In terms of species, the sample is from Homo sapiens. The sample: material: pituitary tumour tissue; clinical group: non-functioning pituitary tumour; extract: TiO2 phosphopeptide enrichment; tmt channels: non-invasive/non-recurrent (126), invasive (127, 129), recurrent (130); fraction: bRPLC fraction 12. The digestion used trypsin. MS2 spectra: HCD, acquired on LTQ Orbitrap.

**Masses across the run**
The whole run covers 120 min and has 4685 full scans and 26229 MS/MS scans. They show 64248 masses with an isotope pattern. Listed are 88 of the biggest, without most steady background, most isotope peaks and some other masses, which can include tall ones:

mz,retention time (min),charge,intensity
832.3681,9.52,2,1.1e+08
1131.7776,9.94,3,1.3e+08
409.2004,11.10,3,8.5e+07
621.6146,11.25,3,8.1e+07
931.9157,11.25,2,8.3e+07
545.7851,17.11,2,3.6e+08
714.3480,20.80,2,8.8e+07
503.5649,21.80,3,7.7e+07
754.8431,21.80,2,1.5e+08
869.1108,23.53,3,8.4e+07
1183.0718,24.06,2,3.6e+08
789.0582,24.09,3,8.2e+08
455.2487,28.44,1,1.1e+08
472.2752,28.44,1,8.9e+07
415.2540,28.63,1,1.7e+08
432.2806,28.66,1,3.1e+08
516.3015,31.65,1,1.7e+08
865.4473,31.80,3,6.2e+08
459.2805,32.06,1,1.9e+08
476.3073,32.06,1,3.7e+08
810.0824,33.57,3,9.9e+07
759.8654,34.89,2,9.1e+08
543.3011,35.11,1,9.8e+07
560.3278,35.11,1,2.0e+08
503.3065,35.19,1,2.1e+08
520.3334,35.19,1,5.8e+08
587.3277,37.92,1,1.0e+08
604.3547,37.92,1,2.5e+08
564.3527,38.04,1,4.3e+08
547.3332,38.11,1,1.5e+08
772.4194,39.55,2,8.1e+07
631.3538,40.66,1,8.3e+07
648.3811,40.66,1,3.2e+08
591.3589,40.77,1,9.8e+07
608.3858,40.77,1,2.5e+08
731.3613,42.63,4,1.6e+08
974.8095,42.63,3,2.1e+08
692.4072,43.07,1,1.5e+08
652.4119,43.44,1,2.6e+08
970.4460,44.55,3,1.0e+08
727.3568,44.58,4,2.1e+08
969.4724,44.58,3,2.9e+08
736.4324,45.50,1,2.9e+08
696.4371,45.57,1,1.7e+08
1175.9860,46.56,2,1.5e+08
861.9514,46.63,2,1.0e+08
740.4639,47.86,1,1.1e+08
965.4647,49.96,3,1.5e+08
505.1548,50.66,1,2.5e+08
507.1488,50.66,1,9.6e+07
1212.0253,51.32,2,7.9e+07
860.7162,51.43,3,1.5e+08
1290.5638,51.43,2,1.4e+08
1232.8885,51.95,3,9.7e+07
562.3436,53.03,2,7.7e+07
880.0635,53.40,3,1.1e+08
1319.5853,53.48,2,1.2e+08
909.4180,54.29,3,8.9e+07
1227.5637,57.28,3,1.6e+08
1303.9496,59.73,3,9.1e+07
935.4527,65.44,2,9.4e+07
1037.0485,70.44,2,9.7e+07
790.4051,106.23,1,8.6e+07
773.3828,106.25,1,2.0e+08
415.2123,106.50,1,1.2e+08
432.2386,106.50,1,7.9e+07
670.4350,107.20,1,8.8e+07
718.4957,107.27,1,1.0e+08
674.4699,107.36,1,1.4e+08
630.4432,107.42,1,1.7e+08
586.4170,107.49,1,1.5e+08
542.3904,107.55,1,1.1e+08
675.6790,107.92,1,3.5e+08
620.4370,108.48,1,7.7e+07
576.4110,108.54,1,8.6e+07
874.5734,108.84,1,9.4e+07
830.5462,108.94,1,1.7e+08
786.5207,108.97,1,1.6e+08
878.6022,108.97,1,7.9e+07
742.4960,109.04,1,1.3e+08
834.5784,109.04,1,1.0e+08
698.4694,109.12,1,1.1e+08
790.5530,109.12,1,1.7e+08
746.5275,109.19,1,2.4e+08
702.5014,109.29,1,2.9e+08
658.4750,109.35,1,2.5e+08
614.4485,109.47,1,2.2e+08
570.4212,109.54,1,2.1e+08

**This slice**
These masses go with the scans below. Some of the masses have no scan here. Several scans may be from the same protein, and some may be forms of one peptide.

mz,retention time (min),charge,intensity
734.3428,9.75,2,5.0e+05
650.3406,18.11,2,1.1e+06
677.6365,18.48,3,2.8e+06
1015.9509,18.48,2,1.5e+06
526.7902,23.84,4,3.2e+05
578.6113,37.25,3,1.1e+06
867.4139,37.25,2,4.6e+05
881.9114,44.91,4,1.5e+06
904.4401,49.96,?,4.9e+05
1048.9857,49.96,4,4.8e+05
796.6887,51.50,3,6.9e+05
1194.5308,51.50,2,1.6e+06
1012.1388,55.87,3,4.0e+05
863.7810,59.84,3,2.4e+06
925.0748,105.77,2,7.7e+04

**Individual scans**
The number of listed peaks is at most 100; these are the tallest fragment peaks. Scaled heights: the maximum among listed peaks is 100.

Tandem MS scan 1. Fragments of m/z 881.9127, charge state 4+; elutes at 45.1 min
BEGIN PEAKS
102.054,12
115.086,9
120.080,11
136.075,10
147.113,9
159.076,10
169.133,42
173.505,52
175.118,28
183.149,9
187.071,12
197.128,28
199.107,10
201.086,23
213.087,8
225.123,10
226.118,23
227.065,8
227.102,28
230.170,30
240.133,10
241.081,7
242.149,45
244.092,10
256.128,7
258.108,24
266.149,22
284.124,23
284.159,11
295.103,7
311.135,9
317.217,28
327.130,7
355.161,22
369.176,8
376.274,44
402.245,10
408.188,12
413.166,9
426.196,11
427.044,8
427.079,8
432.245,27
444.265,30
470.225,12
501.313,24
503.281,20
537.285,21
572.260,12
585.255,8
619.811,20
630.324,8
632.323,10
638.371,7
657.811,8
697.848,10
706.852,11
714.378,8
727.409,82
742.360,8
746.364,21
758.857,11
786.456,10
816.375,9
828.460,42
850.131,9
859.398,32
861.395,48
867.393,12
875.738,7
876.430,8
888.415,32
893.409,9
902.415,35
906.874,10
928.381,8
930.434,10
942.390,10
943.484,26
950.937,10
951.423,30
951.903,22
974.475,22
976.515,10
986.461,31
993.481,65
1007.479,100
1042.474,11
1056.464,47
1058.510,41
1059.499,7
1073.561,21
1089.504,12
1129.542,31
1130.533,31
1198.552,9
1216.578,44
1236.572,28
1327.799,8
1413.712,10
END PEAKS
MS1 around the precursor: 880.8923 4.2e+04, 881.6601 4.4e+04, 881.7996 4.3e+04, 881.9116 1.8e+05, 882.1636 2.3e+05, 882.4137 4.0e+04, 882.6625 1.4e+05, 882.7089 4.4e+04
Call: (tmt)-VDGET(ph)ASDSESRAESAPLPVSADDTPEVLNR with an M+1 precursor - 0.85 or (tmt)-VDGETAS(ph)DSESRAESAPLPVSADDTPEVLNR with an M+1 precursor - 0.10
Too few site-determining ions to place the modification firmly.
From: Phosphatidate cytidylyltransferase 2 (CDS2, O95674)
Marked peaks, taking the likeliest candidate: y1 = 175.118 | y3 = 402.245 | y4 = 501.313 | y6 = 727.409 | y7 = 828.460 | y8 = 943.484 | y9 = 1058.510 | y10 = 1129.542 | y11 = 1216.578 | y13(2+) = 706.852 | b2 = 444.265 | b4 = 630.324 | b18(2+) = 1056.464 | y13-H2O(2+) = 697.848 | b8-H3PO4 = 986.461 | b13-H3PO4(2+) = 758.857 | b15-H2O(2+) = 906.874 | b16-H3PO4(2+) = 902.415 | b16-H2O(2+) = 942.390 | b17-H3PO4(2+) = 950.937 | b18-H3PO4(2+) = 1007.479 | SAP internal = 256.128 | PVS-H2O internal = 266.149 | PVS internal = 284.159 | PVSAD internal = 470.225 | immonium E = 102.054 | intact tag = 230.170

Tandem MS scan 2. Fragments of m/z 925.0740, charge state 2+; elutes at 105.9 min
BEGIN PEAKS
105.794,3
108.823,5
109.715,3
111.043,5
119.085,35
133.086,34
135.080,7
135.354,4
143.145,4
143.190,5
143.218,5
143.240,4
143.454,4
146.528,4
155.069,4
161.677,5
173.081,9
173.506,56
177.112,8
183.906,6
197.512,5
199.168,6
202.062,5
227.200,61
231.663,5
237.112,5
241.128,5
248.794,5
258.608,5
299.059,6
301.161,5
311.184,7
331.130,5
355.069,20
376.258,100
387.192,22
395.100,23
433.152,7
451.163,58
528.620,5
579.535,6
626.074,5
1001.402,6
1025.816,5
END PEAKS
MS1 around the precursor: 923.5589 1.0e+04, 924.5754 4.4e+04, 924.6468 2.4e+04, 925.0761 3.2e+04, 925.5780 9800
Call: unassigned

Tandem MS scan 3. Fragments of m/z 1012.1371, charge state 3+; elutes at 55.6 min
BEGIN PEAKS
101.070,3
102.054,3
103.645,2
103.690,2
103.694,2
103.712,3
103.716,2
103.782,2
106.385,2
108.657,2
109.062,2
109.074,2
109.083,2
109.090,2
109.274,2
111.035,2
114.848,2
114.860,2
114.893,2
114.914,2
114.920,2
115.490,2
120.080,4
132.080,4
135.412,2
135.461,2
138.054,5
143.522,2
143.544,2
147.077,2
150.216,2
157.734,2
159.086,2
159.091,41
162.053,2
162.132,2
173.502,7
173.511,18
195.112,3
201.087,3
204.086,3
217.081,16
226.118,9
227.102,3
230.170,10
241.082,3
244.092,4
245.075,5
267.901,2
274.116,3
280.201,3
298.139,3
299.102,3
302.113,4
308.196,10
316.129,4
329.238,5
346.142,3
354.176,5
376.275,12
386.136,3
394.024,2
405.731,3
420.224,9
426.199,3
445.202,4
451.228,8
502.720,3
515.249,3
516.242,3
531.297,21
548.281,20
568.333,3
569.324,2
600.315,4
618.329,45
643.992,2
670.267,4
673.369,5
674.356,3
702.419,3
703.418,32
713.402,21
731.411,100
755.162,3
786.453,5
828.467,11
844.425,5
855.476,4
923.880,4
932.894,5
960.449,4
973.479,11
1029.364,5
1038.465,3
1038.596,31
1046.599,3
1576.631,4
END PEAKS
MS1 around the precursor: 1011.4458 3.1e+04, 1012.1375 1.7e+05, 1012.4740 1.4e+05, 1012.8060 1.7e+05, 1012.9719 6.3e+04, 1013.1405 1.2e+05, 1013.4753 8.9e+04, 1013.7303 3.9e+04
Call: (tmt)-VSDSIPPLPPPQQPQAEEDEDDWES - 0.90
From: WASH complex subunit 1 (WASHC1, A8K0Z3) (or a close relative)
Marked peaks: b1 = 329.238 | b3 = 531.297 | b4 = 618.329 | b5 = 731.411 | b6 = 828.467 | b8 = 1038.596 | y2-H2O = 217.081 | b4-H2O = 600.315 | b5-H2O = 713.402 | a5 = 703.418 | PP internal = 195.112 | AE internal = 201.087 | PQ internal = 226.118 | ED internal = 245.075 | DW-CO internal = 274.116 | DW internal = 302.113 | IPP internal = 308.196 | WE internal = 316.129 | PQQ internal = 354.176 | PPPQ internal = 420.224 | PQAE internal = 426.199 | PPQQ internal = 451.228 | PPPQQ internal = 548.281 | PQAEED internal = 670.267 | immonium Q = 101.070 | immonium E = 102.054 | immonium W = 159.091 | intact tag = 230.170

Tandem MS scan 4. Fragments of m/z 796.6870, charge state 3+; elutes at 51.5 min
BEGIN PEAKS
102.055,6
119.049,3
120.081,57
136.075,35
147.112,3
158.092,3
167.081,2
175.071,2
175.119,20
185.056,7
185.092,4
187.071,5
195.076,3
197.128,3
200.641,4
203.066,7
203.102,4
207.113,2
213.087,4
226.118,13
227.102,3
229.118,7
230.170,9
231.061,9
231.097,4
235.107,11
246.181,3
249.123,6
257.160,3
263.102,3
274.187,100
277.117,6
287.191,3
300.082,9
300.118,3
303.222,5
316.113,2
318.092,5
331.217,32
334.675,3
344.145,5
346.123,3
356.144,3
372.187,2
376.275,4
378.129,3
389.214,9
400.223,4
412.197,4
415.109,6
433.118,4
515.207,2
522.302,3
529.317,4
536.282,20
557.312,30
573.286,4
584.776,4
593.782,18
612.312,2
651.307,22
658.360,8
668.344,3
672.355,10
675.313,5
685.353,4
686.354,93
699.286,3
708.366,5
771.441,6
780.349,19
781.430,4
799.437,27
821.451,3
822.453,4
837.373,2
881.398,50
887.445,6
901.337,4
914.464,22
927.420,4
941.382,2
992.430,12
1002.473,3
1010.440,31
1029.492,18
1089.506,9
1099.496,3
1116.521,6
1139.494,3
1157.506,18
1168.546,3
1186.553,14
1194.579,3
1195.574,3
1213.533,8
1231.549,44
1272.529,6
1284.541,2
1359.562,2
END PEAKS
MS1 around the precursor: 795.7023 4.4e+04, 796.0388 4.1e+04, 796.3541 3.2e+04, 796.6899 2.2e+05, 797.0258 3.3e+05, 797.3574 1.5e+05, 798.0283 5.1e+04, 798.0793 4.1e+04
Call: (tmt)-TPEELDDSDFETEDFDVR - 0.99
From: Catenin alpha-1 (CTNNA1, P35221)
Marked peaks: y1 = 175.119 | y2 = 274.187 | y3 = 389.214 | y4 = 536.282 | y5 = 651.307 | y6 = 780.349 | y7 = 881.398 | y8 = 1010.440 | y9 = 1157.506 | y10 = 1272.529 | y11 = 1359.562 | b1 = 331.217 | b3 = 557.312 | b4 = 686.354 | b5 = 799.437 | b6 = 914.464 | b7 = 1029.492 | b8 = 1116.521 | b9 = 1231.549 | y1-NH3 = 158.092 | y2-NH3 = 257.160 | y3-NH3 = 372.187 | y8-H2O = 992.430 | y9-H2O = 1139.494 | b4-H2O = 668.344 | b5-H2O = 781.430 | b9-H2O = 1213.533 | a1 = 303.222 | a3 = 529.317 | a4 = 658.360 | a5 = 771.441 | DS-CO internal = 175.071 | DS-H2O internal = 185.056 | DS internal = 203.066 | ET-CO internal = 203.102 | ET-H2O internal = 213.087 | PE internal = 227.102 | LD internal = 229.118 | DD internal = 231.061 | ET internal = 231.097 | DF-CO internal = 235.107 | FE-CO internal = 249.123 | DF internal = 263.102 | FE internal = 277.117 | DDS-H2O internal = 300.082 | DDS internal = 318.092 | LDD internal = 344.145 | TED internal = 346.123 | PEE internal = 356.144 | DFD internal = 378.129 | DDSD internal = 433.118 | PEELDD internal = 699.286 | immonium E = 102.055 | immonium F = 120.081 | intact tag = 230.170

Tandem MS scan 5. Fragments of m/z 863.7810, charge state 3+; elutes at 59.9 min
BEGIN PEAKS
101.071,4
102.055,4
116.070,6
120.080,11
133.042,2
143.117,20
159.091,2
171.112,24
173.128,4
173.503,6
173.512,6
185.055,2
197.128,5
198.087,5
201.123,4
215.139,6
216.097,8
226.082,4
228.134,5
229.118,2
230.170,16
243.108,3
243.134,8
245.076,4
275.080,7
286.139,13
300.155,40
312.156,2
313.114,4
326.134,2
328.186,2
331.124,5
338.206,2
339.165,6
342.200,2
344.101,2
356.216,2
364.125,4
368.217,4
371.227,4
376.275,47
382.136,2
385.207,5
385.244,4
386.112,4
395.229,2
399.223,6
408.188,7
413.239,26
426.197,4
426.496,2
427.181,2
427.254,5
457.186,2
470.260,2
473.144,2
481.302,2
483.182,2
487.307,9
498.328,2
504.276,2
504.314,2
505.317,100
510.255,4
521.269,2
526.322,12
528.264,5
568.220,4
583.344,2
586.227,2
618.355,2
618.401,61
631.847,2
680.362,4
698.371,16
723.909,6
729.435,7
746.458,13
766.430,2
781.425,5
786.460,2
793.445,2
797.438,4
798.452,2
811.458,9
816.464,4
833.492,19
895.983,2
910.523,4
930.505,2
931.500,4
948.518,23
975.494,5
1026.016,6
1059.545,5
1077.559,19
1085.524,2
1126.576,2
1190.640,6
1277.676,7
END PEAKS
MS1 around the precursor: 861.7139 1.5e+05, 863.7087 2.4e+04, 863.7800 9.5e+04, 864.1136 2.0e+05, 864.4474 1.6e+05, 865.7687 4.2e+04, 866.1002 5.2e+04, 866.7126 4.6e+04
Call: AVELLGDIVQNC(cam)SLEDSQIEK(tmt) - 0.99
From: Cytochrome b-c1 complex subunit 1, mitochondrial (UQCRC1, P31930)
Marked peaks: y1 = 376.275 | y2 = 505.317 | y3 = 618.401 | y4 = 746.458 | y5 = 833.492 | y6 = 948.518 | y7 = 1077.559 | y8 = 1190.640 | y9 = 1277.676 | b2 = 171.112 | b3 = 300.155 | b4 = 413.239 | b5 = 526.322 | b6 = 583.344 | b7 = 698.371 | b8 = 811.458 | b9 = 910.523 | y2-H2O = 487.307 | y4-NH3 = 729.435 | y5-NH3 = 816.464 | y6-H2O = 930.505 | y6-NH3 = 931.500 | y7-H2O = 1059.545 | b4-H2O = 395.229 | b7-H2O = 680.362 | b8-H2O = 793.445 | a2 = 143.117 | a4 = 385.244 | a5 = 498.328 | SL-CO internal = 173.128 | SQ-H2O internal = 198.087 | SL internal = 201.123 | EL-CO internal = 215.139 | SQ internal = 216.097 | VQ internal = 228.134 | VE internal = 229.118 | QN internal = 243.108 | EL internal = 243.134 | ED internal = 245.076 | NC(cam) internal = 275.080 | LGD internal = 286.139 | DSQ-H2O internal = 313.114 | DIV internal = 328.186 | DSQ internal = 331.124 | ELL-H2O internal = 338.206 | VEL internal = 342.200 | ELL internal = 356.216 | GDIV internal = 385.207 | LLGD internal = 399.223 | immonium Q = 101.071 | immonium E = 102.055 | immonium C(cam) = 133.042 | intact tag = 230.170

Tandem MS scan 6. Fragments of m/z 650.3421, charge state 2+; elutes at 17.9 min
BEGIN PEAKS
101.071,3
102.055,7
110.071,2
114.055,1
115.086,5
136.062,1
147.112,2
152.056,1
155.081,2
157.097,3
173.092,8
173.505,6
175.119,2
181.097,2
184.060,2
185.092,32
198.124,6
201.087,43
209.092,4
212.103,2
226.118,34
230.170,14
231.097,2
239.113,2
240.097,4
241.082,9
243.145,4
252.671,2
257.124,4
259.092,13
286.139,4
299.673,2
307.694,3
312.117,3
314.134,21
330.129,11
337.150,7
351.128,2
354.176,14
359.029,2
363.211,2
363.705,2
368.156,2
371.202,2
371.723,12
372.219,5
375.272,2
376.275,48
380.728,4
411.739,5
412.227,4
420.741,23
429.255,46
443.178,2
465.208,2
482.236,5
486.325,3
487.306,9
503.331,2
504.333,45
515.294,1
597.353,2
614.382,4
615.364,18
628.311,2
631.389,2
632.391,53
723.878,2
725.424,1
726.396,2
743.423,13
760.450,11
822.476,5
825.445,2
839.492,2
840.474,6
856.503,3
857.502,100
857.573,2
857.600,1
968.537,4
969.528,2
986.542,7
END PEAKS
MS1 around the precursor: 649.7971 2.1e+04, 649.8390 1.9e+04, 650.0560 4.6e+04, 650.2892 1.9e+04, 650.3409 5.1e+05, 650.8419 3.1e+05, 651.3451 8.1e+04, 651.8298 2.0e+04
Call: (ac)-AAEEPQQQK(tmt) - 0.99
From: Ubiquitin thioesterase OTUB1 (OTUB1, Q96FW1)
Marked peaks: y1 = 376.275 | y2 = 504.333 | y3 = 632.391 | y4 = 760.450 | y4(2+) = 380.728 | y5 = 857.502 | y5(2+) = 429.255 | y6 = 986.542 | b1 = 114.055 | b2 = 185.092 | b3 = 314.134 | b4 = 443.178 | y2-H2O = 486.325 | y2-NH3 = 487.306 | y3-H2O = 614.382 | y3-NH3 = 615.364 | y4-NH3 = 743.423 | y4-NH3(2+) = 372.219 | y5-NH3 = 840.474 | y5-NH3(2+) = 420.741 | y6-H2O = 968.537 | a2 = 157.097 | a3 = 286.139 | AE-CO internal = 173.092 | PQ-CO internal = 198.124 | AE internal = 201.087 | PQ internal = 226.118 | EE-CO internal = 231.097 | EE-H2O internal = 241.082 | QQ internal = 257.124 | EE internal = 259.092 | AEE-H2O internal = 312.117 | AEE internal = 330.129 | PQQ internal = 354.176 | PQQQ internal = 482.236 | immonium Q = 101.071 | immonium E = 102.055 | intact tag = 230.170

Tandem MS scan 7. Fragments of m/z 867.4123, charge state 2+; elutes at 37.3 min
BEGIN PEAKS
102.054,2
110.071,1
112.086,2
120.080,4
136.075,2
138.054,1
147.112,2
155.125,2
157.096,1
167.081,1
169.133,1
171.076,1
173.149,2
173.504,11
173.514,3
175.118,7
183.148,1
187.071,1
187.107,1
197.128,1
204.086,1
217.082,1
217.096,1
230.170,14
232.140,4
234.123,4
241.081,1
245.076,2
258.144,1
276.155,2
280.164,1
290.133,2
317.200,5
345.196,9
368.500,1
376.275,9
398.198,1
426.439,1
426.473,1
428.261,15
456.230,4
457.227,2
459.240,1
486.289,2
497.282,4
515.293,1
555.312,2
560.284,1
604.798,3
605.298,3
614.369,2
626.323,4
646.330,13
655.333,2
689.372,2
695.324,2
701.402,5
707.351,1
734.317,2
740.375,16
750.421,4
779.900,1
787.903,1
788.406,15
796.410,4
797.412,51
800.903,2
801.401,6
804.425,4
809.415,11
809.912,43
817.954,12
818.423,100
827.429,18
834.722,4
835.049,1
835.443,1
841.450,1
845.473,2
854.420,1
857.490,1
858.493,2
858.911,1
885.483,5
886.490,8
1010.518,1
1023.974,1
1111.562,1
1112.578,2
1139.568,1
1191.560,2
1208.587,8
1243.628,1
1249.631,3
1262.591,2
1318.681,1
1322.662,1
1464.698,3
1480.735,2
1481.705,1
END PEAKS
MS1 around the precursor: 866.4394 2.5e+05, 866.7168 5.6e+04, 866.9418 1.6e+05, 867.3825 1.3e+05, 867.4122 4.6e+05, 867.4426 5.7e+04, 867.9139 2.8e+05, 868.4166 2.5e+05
Call: (tmt)-DNTFFRES(ph)PVGR - 0.99
From: Periphilin-1 (PPHLN1, Q8NEY8)
Marked peaks: y1 = 175.118 | y2 = 232.140 | y4 = 428.261 | y11(2+) = 695.324 | b1 = 345.196 | b2 = 459.240 | b3 = 560.284 | b4 = 707.351 | b5 = 854.420 | b6 = 1010.518 | b7 = 1139.568 | y5-H3PO4 = 497.282 | y6-H3PO4 = 626.323 | y11-H3PO4(2+) = 646.330 | b8-H3PO4 = 1208.587 | b8-H3PO4(2+) = 604.798 | a1 = 317.200 | parent-H3PO4(2+) = 818.423 | parent-NH3(2+) = 858.911 | immonium E = 102.054 | immonium R-NH3 = 112.086 | immonium F = 120.080 | intact tag = 230.170 | b8-H3PO4(2+) iso1 = 605.298

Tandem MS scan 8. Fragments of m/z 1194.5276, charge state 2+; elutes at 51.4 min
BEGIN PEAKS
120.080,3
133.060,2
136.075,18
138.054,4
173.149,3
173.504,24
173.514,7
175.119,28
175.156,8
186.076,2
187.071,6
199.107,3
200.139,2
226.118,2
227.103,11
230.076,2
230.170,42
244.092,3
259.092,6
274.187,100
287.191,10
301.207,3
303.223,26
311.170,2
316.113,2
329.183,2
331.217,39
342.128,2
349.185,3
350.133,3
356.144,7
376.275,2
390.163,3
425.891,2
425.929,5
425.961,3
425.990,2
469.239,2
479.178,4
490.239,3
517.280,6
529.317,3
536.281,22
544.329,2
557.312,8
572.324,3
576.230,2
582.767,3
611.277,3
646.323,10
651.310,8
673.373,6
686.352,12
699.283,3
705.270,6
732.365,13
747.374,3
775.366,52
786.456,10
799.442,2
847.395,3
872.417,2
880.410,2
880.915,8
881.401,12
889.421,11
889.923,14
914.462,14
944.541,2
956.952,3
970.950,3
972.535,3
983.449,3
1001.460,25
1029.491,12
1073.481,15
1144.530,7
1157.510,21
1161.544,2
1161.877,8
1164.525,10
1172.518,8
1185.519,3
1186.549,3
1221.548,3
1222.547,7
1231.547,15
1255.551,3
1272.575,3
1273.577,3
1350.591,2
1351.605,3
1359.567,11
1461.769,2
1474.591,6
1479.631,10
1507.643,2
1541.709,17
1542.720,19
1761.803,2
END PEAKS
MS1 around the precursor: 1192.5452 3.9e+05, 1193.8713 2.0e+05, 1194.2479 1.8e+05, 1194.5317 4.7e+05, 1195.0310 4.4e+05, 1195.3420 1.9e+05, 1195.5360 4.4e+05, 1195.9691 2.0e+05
The same neutral mass as scan 4, in a different charge state and at about the same time. The peaks in common include that scan's b9, y1, y2, y4, y5, y7, y9 and y11.
Call: (tmt)-TPEELDDSDFETEDFDVR - 0.99
From: Catenin alpha-1 (CTNNA1, P35221)
Marked peaks: y1 = 175.119 | y2 = 274.187 | y4 = 536.281 | y5 = 651.310 | y7 = 881.401 | y9 = 1157.510 | y11 = 1359.567 | y12 = 1474.591 | b1 = 331.217 | b3 = 557.312 | b4 = 686.352 | b5 = 799.442 | b6 = 914.462 | b7 = 1029.491 | b9 = 1231.547 | a1 = 303.223 | a3 = 529.317 | parent-H2O(2+) = 1185.519 | SDF internal = 350.133 | PEE internal = 356.144 | SDFE internal = 479.178 | PEELDD internal = 699.283 | immonium F = 120.080 | intact tag = 230.170

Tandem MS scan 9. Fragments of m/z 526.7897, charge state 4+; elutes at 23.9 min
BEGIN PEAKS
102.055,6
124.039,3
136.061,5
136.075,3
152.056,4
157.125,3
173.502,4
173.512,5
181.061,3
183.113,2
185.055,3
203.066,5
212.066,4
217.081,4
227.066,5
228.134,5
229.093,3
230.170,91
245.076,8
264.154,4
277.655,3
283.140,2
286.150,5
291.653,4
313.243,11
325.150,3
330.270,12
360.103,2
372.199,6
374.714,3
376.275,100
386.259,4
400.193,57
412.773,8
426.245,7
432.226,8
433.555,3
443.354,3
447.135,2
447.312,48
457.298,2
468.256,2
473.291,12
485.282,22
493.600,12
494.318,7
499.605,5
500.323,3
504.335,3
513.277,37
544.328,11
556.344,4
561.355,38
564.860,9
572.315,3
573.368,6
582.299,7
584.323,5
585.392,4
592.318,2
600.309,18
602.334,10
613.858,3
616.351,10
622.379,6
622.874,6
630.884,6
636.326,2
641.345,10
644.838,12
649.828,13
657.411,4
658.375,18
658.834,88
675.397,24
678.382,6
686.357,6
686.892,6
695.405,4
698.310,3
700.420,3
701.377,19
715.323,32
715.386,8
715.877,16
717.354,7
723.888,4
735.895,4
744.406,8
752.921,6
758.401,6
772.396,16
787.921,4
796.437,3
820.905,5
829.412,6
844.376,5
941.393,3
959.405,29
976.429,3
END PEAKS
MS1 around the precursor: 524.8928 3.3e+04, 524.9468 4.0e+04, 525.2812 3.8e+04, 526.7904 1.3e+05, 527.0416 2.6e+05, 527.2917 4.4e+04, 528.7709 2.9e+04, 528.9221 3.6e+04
Call: RENLSDEDK(tmt)LNNAK(tmt) - 0.99
From: Plastin-1 (PLS1, Q14651)
Marked peaks: y1 = 376.275 | y2 = 447.312 | y3 = 561.355 | y4 = 675.397 | y6(2+) = 573.368 | y7(2+) = 630.884 | y8(2+) = 695.405 | y9(2+) = 752.921 | y10(2+) = 796.437 | b2 = 286.150 | b3 = 400.193 | b4 = 513.277 | b5 = 600.309 | b7 = 844.376 | b8 = 959.405 | b9(2+) = 658.834 | b11(2+) = 772.396 | b12(2+) = 829.412 | y3-NH3 = 544.328 | y4-NH3 = 658.375 | y6-NH3(2+) = 564.860 | y7-NH3(2+) = 622.379 | y8-NH3(2+) = 686.892 | y9-NH3(2+) = 744.406 | y10-NH3(2+) = 787.921 | b5-H2O = 582.299 | b5-H2O(2+) = 291.653 | b6-NH3 = 698.310 | b8-H2O = 941.393 | b9-H2O(2+) = 649.828 | b12-NH3(2+) = 820.905 | a3 = 372.199 | a4 = 485.282 | a5 = 572.315 | SD-H2O internal = 185.055 | SD internal = 203.066 | DE-CO internal = 217.081 | DE-H2O internal = 227.066 | NL internal = 228.134 | NN internal = 229.093 | DE internal = 245.076 | DED internal = 360.103 | SDED internal = 447.135 | DK(tmt) internal = 473.291 | EDK(tmt)-H2O internal = 584.323 | K(tmt)LN internal = 585.392 | EDK(tmt) internal = 602.334 | DK(tmt)LN internal = 700.420 | immonium E = 102.055 | intact tag = 230.170

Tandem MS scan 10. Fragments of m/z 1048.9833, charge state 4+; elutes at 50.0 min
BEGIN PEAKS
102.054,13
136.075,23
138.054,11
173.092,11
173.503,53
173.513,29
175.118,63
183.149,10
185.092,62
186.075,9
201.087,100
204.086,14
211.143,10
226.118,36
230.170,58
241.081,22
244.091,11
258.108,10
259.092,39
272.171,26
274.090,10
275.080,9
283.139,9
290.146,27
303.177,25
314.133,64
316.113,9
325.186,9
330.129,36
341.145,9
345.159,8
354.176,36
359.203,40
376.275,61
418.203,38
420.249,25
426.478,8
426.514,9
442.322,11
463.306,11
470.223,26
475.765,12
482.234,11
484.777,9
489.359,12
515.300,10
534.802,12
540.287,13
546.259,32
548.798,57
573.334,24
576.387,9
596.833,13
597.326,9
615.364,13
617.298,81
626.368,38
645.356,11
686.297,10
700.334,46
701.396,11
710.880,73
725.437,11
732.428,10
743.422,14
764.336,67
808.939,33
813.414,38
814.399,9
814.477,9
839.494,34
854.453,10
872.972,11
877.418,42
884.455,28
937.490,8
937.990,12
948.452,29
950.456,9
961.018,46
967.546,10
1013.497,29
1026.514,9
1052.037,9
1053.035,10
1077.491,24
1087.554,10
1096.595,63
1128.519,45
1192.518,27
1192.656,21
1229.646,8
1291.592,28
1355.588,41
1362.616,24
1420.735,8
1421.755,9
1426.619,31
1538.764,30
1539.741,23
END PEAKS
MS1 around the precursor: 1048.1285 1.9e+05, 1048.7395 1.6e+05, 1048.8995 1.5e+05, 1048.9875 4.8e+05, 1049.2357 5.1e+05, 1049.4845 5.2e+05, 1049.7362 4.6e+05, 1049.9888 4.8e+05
Call: (ac)-AAEEPQQQK(tmt)QEPLGSDSEGVNC(cam)LAYDEAIM(ox)AQQDR - 0.90
From: Ubiquitin thioesterase OTUB1 (OTUB1, Q96FW1)
Marked peaks: y1 = 175.118 | y2 = 290.146 | y3 = 418.203 | y4 = 546.259 | y5 = 617.298 | y6 = 764.336 | y7 = 877.418 | y8 = 948.452 | y9 = 1077.491 | y10 = 1192.518 | y11 = 1355.588 | y12 = 1426.619 | b2 = 185.092 | b3 = 314.133 | b11 = 1538.764 | y6-CH4SO = 700.334 | y7-CH4SO = 813.414 | y8-CH4SO = 884.455 | y9-CH4SO = 1013.497 | y10-CH4SO = 1128.519 | y11-CH4SO = 1291.592 | y12-CH4SO = 1362.616 | DEA internal = 316.113 | AEE internal = 330.129 | C(cam)LA internal = 345.159 | PQQ internal = 354.176 | PLGSD internal = 470.223 | PQQQ internal = 482.234 | K(tmt)QE internal = 615.364 | QK(tmt)QE internal = 743.422 | PQQQK(tmt) internal = 839.494 | PQQQK(tmt)Q internal = 967.546 | immonium E = 102.054 | immonium Y = 136.075 | intact tag = 230.170

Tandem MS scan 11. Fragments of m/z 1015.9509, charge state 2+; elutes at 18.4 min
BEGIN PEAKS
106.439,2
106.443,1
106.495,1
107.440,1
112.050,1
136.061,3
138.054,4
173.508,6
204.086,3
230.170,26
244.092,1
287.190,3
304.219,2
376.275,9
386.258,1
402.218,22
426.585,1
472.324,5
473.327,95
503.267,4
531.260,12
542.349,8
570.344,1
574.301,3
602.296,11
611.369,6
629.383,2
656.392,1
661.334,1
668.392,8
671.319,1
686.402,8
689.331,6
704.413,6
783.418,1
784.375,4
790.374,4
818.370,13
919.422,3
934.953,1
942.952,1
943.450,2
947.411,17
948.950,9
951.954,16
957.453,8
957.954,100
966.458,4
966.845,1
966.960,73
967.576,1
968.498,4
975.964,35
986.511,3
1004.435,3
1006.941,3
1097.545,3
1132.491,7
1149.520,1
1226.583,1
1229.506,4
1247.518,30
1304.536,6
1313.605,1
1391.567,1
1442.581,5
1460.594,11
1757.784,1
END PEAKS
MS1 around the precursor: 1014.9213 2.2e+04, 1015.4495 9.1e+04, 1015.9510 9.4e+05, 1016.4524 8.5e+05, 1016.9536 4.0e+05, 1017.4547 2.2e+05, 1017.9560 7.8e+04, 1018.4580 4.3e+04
Call: (tmt)-GDEASEEGQN(deam)GSS(ph)PK(tmt) - 0.90
From: Alpha-adducin (ADD1, P35611)
Marked peaks: y1 = 376.275 | y2 = 473.327 | y5 = 784.375 | b1 = 287.190 | b2 = 402.218 | b3 = 531.260 | b4 = 602.296 | b5 = 689.331 | b6 = 818.370 | b7 = 947.411 | b8 = 1004.435 | b9 = 1132.491 | b10 = 1247.518 | b11 = 1304.536 | b12 = 1391.567 | y3-H3PO4 = 542.349 | y4-H3PO4 = 629.383 | y5-H3PO4 = 686.402 | y8-H3PO4 = 986.511 | b5-H2O = 671.319 | b10-H2O = 1229.506 | b13-H3PO4 = 1460.594 | a3 = 503.267 | a4 = 574.301 | a5 = 661.334 | a6 = 790.374 | a7 = 919.422 | parent-H3PO4(2+) = 966.960 | parent-H2O(2+) = 1006.941 | QN(deam) internal = 244.092 | intact tag = 230.170

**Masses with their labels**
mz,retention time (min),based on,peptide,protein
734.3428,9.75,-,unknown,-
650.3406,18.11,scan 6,(ac)-AAEEPQQQK(tmt),OTUB1
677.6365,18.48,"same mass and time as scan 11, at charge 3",(tmt)-GDEASEEGQN(deam)GSS(ph)PK(tmt),ADD1
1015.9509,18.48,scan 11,(tmt)-GDEASEEGQN(deam)GSS(ph)PK(tmt),ADD1
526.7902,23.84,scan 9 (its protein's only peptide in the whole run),RENLSDEDK(tmt)LNNAK(tmt),PLS1 (rests on one peptide)
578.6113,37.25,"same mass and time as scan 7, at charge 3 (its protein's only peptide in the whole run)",(tmt)-DNTFFRES(ph)PVGR,PPHLN1 (rests on one peptide)
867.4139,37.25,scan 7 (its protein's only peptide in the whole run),(tmt)-DNTFFRES(ph)PVGR,PPHLN1 (rests on one peptide)
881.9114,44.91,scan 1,(tmt)-VDGET(ph)ASDSESRAESAPLPVSADDTPEVLNR with an M+1 precursor (site uncertain),CDS2
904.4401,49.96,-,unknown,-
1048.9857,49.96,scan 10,(ac)-AAEEPQQQK(tmt)QEPLGSDSEGVNC(cam)LAYDEAIM(ox)AQQDR,OTUB1
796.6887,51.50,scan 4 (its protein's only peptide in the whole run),(tmt)-TPEELDDSDFETEDFDVR,CTNNA1 (rests on one peptide)
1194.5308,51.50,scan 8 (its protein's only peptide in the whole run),(tmt)-TPEELDDSDFETEDFDVR,CTNNA1 (rests on one peptide)
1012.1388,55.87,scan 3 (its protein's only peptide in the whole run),(tmt)-VSDSIPPLPPPQQPQAEEDEDDWES,WASHC1 (or a close relative) (rests on one peptide)
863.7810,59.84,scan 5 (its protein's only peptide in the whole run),AVELLGDIVQNC(cam)SLEDSQIEK(tmt),UQCRC1 (rests on one peptide)
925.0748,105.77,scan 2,unknown,-

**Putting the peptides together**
- Scans 6 and 10: 2 peptides of Ubiquitin thioesterase OTUB1 (OTUB1, Q96FW1). These scans cover residues 2-36 of its 271 residues.